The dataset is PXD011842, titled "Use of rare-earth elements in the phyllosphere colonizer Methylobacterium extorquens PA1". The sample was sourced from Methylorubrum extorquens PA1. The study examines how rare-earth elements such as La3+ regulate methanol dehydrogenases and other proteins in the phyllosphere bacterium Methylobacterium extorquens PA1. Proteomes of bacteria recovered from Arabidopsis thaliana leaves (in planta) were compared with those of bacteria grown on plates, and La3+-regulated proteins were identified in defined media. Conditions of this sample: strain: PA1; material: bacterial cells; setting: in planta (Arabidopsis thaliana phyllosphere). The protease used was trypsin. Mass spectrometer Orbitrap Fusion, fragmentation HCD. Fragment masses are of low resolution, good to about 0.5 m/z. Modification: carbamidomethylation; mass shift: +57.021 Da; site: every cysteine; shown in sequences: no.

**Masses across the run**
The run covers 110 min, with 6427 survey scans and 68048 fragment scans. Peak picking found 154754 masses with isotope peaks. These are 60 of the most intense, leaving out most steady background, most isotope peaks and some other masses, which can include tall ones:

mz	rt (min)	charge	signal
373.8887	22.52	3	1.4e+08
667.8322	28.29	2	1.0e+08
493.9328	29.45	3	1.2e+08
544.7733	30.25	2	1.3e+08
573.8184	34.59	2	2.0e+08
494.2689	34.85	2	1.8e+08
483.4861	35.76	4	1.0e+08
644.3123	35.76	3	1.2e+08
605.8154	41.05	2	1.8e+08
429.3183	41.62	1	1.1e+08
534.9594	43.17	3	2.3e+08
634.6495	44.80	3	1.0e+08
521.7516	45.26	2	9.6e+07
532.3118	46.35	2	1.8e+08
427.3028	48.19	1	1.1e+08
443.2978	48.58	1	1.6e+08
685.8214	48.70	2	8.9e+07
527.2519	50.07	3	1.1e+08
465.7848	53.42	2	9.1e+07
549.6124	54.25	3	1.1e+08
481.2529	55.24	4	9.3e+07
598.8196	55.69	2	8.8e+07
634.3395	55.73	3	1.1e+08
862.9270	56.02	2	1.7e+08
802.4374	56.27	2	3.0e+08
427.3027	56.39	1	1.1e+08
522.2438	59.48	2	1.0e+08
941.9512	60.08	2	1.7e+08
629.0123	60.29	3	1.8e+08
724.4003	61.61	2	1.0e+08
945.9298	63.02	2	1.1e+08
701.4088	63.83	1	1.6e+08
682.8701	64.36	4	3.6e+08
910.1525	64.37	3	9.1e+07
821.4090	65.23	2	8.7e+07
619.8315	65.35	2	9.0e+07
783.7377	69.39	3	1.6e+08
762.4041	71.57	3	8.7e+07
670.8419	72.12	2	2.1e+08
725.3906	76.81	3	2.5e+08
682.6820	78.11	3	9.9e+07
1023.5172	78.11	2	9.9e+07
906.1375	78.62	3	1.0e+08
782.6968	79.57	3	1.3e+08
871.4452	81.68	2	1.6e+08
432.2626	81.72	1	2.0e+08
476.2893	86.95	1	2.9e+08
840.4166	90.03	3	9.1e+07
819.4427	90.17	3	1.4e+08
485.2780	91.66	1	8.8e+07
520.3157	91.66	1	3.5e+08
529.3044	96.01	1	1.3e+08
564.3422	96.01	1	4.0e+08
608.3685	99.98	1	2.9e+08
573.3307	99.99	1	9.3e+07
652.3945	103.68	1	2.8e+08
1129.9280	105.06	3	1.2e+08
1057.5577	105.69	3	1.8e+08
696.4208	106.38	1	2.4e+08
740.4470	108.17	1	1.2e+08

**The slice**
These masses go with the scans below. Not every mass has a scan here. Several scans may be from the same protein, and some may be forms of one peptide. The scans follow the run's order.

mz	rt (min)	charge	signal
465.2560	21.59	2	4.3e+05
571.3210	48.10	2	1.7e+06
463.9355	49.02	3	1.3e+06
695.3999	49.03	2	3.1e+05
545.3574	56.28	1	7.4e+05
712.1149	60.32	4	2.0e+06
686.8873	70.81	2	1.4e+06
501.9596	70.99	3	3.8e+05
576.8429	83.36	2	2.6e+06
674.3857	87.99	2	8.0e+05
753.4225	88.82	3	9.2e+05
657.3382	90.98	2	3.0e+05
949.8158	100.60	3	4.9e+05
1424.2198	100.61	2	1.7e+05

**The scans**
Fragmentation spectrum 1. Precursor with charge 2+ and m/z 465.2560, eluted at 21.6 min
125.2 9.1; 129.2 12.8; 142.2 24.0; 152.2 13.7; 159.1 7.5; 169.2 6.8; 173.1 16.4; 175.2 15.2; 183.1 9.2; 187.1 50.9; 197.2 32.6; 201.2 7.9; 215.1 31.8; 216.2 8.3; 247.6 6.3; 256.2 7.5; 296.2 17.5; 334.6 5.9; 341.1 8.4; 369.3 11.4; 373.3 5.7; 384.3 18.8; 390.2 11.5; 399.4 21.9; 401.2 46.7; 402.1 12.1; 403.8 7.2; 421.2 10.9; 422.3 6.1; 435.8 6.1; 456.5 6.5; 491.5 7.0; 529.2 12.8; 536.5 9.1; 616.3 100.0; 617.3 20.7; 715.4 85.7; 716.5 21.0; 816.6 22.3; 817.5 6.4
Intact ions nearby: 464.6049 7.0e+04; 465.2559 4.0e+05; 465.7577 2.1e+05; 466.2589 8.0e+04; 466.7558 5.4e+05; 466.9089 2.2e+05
What each peak is: y1 +R 175.2, y5 616.3, y6 +V 715.4, y7 +T 816.6, b2 +LT 215.1, y4-H2O^2+ 256.2, b2-H2O 197.2, b3-H2O 296.2, a2 187.1, a4 373.3, y3 or b4 401.2, y4 or b5 529.2, y5 13C 617.3, y6 13C 716.5, y7 13C 817.5
Assignment: LTVSQPER (99%)
Protein: Glyoxalase/bleomycin resistance protein/dioxygenase (Mchl_2609, B7L2G4, Methylorubrum extorquens)

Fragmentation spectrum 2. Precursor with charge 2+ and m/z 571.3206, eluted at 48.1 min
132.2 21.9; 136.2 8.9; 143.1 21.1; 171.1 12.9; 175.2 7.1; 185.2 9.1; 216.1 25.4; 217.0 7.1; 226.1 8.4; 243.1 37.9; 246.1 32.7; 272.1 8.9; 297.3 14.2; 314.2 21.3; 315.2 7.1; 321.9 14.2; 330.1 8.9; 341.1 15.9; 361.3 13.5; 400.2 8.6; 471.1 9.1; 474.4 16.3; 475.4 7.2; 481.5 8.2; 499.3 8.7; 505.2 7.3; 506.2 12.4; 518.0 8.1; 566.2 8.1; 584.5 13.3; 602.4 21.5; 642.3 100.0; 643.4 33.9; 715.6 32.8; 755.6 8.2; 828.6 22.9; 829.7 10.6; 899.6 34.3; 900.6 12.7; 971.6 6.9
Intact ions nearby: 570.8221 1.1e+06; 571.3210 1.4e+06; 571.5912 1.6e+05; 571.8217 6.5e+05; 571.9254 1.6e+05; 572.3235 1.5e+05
What each peak is: y1 +R 175.2, y2 +A 246.1, y3 +D 361.3, y4 +I 474.4, y5 +Q 602.4, y6 +L 715.6, y7 +L 828.6, y8 +A 899.6, b2 +NQ 243.1, b3 +A 314.2, y5-H2O 584.5, b2-NH3 226.1, b3-NH3 297.3, y7 13C 829.7, y8 13C 900.6
Assignment: NQALLQIDAR (99%)
Protein: 5'-nucleotidase SurE (surE, A9VY48, Methylorubrum extorquens)

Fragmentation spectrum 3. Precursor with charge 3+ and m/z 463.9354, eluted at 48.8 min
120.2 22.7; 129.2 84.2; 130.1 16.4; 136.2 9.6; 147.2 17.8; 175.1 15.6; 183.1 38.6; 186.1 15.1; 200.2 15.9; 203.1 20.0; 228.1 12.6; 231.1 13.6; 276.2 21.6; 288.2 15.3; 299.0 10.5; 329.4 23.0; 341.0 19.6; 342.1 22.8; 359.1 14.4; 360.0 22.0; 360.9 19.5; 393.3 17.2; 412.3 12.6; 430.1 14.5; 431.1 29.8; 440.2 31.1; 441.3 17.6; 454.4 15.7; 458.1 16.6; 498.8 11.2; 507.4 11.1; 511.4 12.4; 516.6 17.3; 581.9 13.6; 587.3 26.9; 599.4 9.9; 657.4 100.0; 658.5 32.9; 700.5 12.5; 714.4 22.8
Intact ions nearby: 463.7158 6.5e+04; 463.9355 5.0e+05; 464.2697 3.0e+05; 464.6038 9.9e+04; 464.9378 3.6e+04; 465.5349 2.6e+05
What each peak is: y1 +K 147.2, y6 657.4, y6^2+ 329.4, y7^2+ +K 393.3, y10^2+ +MVF 581.9, b2 +QV 228.1, y1-H2O 129.2, b4-H2O 440.2, b5-H2O 587.3, a2 200.2, b3 or y3 359.1, b9-H2O^2+ or y9-H2O^2+ 507.4, y9^2+ or b9^2+ 516.6, immonium F 120.2, y6 13C 658.5
Assignment: QVMVFKPSNVLK (99%)
Protein: Integration host factor subunit alpha (ihfA, A9W4E5, Methylorubrum extorquens)

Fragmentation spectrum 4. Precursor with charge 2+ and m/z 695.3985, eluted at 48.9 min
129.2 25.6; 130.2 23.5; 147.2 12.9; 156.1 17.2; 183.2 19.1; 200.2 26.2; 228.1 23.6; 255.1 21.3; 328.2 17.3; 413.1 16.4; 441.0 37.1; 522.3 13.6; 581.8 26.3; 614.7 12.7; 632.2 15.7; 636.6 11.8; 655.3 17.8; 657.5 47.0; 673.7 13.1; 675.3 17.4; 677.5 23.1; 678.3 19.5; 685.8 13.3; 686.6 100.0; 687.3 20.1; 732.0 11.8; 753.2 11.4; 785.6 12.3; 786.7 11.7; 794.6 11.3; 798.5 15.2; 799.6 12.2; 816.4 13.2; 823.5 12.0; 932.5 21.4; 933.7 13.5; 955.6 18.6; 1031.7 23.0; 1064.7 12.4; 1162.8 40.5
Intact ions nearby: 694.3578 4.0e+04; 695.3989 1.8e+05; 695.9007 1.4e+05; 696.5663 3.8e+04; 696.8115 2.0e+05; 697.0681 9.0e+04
Same neutral mass as scan 3, at another charge and at about the same time. Recurring here: that scan's b2, y1 and y6.
What each peak is: y1 +K 147.2, y6 657.5, y7 +K 785.6, y8 +F 932.5, y10 +MV 1162.8, b2 +QV 228.1, y1-H2O 129.2, a2 200.2, y9 or b9 1031.7, p-H2O^2+ 686.6, y8 13C 933.7
Assignment: QVMVFKPSNVLK (99%)
Protein: Integration host factor subunit alpha (ihfA, A9W4E5, Methylorubrum extorquens)

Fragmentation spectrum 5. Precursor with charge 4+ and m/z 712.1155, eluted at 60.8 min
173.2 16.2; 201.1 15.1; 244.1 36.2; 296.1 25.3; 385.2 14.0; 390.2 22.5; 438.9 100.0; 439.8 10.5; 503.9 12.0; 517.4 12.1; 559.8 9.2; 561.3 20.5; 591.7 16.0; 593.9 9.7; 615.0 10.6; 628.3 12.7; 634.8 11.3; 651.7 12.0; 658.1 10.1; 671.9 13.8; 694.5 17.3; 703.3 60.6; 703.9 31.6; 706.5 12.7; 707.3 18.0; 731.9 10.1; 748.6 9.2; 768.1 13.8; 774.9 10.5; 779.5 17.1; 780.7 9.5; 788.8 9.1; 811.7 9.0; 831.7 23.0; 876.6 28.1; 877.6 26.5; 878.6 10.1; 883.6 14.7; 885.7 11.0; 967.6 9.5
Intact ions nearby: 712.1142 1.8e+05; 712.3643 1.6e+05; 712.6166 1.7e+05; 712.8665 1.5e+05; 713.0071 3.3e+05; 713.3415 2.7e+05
What each peak is: y6 779.5, y6^2+ 390.2, y7 +P 876.6, y7^2+ 438.9, b2 +LS 201.1, a2 173.2
Assignment: LSLVDDGGVGPAHPWQGSPVPPEHQIR (60%)
Protein: Glyoxalase/bleomycin resistance protein/dioxygenase (Mchl_2609, B7L2G4, Methylorubrum extorquens), if the peptide is right

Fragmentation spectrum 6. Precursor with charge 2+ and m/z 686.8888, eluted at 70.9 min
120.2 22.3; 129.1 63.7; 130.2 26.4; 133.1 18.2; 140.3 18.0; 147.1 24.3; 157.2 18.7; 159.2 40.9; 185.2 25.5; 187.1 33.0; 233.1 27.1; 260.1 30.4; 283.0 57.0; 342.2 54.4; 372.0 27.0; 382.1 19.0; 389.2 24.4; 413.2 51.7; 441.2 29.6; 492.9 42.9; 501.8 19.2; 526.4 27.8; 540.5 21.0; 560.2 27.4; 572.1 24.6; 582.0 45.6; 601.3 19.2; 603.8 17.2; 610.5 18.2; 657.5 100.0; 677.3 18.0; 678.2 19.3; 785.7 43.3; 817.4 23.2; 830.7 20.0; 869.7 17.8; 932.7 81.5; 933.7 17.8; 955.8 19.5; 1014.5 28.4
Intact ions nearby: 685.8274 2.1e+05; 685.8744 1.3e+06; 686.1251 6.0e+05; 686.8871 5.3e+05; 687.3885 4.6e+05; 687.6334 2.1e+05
Against scan 4, this peptide measures about 17.02 Da lighter. Shared peaks include scan 4's y1, y6, y7 and y8.
What each peak is: y1 +K 147.1, y2 +L 260.1, y6 657.5, y7 +K 785.7, y8 +F 932.7, y10^2+ +MV 582.0, b3 +[Gln->pyro-Glu]-QVM 342.2, b4 +V 441.2, b9 1014.5, y1-H2O 129.1, a4 413.2, y5 or a5 560.2, p-H2O^2+ 678.2, immonium F 120.2, y8 13C 933.7
Assignment: [Gln->pyro-Glu]-QVMVFKPSNVLK (99%)
Protein: Integration host factor subunit alpha (ihfA, A9W4E5, Methylorubrum extorquens)

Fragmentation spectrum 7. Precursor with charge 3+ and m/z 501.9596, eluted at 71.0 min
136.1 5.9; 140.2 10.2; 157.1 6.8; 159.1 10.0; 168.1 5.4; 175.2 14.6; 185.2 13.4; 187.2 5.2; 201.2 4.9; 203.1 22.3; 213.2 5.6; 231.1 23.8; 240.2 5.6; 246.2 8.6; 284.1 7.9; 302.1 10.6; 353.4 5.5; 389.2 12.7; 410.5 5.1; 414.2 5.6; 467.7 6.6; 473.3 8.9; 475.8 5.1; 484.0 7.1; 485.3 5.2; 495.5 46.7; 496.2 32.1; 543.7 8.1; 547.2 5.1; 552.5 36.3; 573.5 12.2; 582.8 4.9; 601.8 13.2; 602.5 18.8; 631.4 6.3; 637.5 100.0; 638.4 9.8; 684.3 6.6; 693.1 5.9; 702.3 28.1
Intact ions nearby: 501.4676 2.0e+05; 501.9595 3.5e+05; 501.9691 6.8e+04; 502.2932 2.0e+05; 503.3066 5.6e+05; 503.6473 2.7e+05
What each peak is: y1 +R 175.2, y8^2+ 495.5, y9^2+ +L 552.5, y10^2+ +V 601.8, y11^2+ +A 637.5, y12^2+ +E 702.3, b2 +TE 231.1, b3 +A 302.1, b9^2+ 485.3, y1-H2O 157.1, y5-NH3 631.4, b2-H2O 213.2, b3-H2O 284.1, a2 203.1
Assignment: TEAVLTQILGFRR (99%)
Protein: Glyoxalase/bleomycin resistance protein/dioxygenase (Mchl_2609, B7L2G4, Methylorubrum extorquens)

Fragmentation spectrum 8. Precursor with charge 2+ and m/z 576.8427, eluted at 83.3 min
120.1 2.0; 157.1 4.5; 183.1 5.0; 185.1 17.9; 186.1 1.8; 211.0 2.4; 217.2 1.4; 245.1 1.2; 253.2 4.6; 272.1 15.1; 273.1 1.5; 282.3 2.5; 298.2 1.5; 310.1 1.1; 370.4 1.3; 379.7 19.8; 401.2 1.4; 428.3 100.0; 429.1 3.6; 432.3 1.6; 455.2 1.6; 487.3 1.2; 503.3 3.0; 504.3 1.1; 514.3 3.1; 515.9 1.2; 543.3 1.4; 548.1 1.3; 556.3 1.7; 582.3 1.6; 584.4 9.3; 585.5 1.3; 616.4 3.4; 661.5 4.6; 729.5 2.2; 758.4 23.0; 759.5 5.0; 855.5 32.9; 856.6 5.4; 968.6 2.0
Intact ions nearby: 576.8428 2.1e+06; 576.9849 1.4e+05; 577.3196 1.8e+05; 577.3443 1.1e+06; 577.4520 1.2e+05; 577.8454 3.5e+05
What each peak is: y2 +PR 272.1, y4 +LE 514.3, y5 +F 661.5, y6 +P 758.4, y6^2+ 379.7, y7 +P 855.5, y7^2+ 428.3, y8 +L 968.6, b2 +LA 185.1, immonium F 120.1, y6 13C 759.5, y7 13C 856.6
Assignment: LALPPFLEPR (99%)
Protein: Glyoxalase/bleomycin resistance protein/dioxygenase (Mchl_2609, B7L2G4, Methylorubrum extorquens)

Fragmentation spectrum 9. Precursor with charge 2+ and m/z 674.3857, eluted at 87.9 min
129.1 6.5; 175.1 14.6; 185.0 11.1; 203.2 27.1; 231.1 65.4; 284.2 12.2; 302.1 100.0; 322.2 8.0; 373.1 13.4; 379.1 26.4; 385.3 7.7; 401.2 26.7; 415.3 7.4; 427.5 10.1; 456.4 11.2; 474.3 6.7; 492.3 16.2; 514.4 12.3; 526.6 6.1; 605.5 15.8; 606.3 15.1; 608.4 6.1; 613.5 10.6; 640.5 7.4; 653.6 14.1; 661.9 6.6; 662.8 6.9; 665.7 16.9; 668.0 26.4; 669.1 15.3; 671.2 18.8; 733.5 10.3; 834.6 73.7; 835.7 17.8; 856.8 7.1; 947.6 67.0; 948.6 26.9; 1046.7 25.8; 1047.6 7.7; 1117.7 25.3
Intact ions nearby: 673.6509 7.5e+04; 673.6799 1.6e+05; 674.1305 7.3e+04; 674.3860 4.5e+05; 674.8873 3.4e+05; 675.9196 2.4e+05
Relative to scan 7, the neutral mass is about 156.10 Da lighter. The peaks in common include scan 7's b2, b3 and y1.
What each peak is: y1 +R 175.1, y2 +F 322.2, y3 +G 379.1, y4 +L 492.3, y5 +I 605.5, y6 +Q 733.5, y7 +T 834.6, y8 +L 947.6, y9 +V 1046.7, y10 +A 1117.7, b2 +TE 231.1, b3 +A 302.1, b4 +V 401.2, b5 +L 514.4, b3-H2O 284.2, a2 203.2, a4 373.1, p-H2O^2+ 665.7, y7 13C 835.7, y8 13C 948.6, y9 13C 1047.6
Assignment: TEAVLTQILGFR (99%)
Protein: Glyoxalase/bleomycin resistance protein/dioxygenase (Mchl_2609, B7L2G4, Methylorubrum extorquens)

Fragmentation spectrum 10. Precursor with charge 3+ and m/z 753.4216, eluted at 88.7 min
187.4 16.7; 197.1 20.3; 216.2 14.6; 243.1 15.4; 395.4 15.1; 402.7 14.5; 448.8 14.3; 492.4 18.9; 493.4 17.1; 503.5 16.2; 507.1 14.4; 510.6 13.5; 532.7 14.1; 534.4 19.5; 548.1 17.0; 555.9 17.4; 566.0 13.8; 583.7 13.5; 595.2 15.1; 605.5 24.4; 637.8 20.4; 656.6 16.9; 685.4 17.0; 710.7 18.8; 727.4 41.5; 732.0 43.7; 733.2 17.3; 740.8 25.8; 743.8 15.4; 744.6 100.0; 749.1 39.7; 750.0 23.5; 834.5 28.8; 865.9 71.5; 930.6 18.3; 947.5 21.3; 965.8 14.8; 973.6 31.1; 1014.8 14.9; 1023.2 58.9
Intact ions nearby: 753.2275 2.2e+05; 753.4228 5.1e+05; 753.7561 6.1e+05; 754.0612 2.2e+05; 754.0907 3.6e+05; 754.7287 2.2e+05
Against scan 9, this peptide measures about 910.49 Da heavier. Shared peaks include scan 9's y4, y5, y7 and y8.
What each peak is: y4 492.4, y5 +I 605.5, y7 +TQ 834.5, y8 +L 947.5, y15^2+ 865.9, b9^2+ 507.1, b12^2+ +EAV 656.6, y8-NH3 930.6, b2-H2O 197.1, a7 727.4
Assignment: LTVSQPERTEAVLTQILGFR (90%)
Protein: Glyoxalase/bleomycin resistance protein/dioxygenase (Mchl_2609, B7L2G4, Methylorubrum extorquens)

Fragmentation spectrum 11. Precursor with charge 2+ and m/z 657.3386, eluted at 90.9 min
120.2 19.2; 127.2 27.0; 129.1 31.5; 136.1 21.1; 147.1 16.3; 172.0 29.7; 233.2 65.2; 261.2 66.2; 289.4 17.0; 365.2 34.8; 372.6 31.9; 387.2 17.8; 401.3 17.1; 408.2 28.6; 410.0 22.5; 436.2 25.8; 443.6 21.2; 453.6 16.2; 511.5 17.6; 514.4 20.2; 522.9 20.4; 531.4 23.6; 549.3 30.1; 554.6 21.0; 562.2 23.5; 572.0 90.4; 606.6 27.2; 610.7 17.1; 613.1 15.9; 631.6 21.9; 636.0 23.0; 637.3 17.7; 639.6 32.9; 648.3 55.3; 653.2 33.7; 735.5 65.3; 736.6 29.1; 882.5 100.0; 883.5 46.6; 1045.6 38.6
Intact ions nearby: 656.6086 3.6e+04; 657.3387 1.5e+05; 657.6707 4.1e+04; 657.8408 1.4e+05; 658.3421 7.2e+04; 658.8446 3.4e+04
What each peak is: y1 +K 147.1, y3 +FA 365.2, y4 +A 436.2, y5 +L 549.3, y6 +W 735.5, y7 +F 882.5, y8 +Y 1045.6, y9^2+ +P 572.0, b2 +GN 172.0, y1-H2O 129.1, b5-NH3 562.2, p-H2O^2+ 648.3, immonium F 120.2, immonium Y 136.1, y6 13C 736.6, y7 13C 883.5
Assignment: GNPYFWLAFAK (99%)
Protein: 5'-nucleotidase SurE (surE, A9VY48, Methylorubrum extorquens)

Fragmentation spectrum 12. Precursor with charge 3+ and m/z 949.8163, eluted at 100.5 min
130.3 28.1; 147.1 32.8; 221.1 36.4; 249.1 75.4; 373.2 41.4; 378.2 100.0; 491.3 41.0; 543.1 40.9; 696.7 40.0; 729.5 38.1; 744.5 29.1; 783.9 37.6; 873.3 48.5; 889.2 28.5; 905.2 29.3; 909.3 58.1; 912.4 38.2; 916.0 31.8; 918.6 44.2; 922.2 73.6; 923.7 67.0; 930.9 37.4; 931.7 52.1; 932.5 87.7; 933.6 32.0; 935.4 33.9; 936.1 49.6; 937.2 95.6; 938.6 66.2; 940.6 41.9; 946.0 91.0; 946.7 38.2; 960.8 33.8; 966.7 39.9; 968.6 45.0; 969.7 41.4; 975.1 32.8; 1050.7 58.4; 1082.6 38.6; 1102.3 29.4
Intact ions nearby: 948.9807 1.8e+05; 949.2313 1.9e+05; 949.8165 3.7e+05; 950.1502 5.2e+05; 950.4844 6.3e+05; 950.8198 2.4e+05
What each peak is: y1 +K 147.1, y3 +LL 373.2, y6 +EVQ 729.5, y9 +PAA 968.6, y11 +GG 1082.6, y17^2+ 873.3, y18^2+ +T 923.7, b2 +TF 249.1, b3 +E 378.2, b4 +L 491.3, b17^2+ 912.4, b18^2+ +G 940.6, a2 221.1
Assignment: TFELPEGEVTVFETGEGGPAAEVQLLK (90%)
Protein: Glyoxalase/bleomycin resistance protein/dioxygenase (Mchl_2609, B7L2G4, Methylorubrum extorquens)

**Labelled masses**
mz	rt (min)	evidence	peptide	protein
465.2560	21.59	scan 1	LTVSQPER	Glyoxalase/bleomycin resistance protein/dioxygenase (B7L2G4)
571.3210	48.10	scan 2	NQALLQIDAR	surE
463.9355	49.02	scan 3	QVMVFKPSNVLK	ihfA
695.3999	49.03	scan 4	QVMVFKPSNVLK	ihfA
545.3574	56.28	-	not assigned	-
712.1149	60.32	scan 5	LSLVDDGGVGPAHPWQGSPVPPEHQIR (uncertain)	Glyoxalase/bleomycin resistance protein/dioxygenase (B7L2G4), if the peptide is right
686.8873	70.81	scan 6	[Gln->pyro-Glu]-QVMVFKPSNVLK	ihfA
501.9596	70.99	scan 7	TEAVLTQILGFRR	Glyoxalase/bleomycin resistance protein/dioxygenase (B7L2G4)
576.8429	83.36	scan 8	LALPPFLEPR	Glyoxalase/bleomycin resistance protein/dioxygenase (B7L2G4)
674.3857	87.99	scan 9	TEAVLTQILGFR	Glyoxalase/bleomycin resistance protein/dioxygenase (B7L2G4)
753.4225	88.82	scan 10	LTVSQPERTEAVLTQILGFR	Glyoxalase/bleomycin resistance protein/dioxygenase (B7L2G4)
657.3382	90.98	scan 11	GNPYFWLAFAK	surE
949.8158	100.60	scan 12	TFELPEGEVTVFETGEGGPAAEVQLLK	Glyoxalase/bleomycin resistance protein/dioxygenase (B7L2G4)
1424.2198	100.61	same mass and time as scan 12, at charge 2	TFELPEGEVTVFETGEGGPAAEVQLLK	Glyoxalase/bleomycin resistance protein/dioxygenase (B7L2G4)

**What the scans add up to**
- Scans 1, 7, 8, 9, 10 and 12: 6 peptides of Glyoxalase/bleomycin resistance protein/dioxygenase (Mchl_2609, B7L2G4, Methylorubrum extorquens). These scans cover residues 158-178, 181-207 and 290-299 of its 310 residues. Scan 5 may belong here too.
- Scans 2 and 11: 2 peptides of 5'-nucleotidase SurE (surE, A9VY48, Methylorubrum extorquens). These scans cover residues 187-196 and 201-211 of its 254 residues.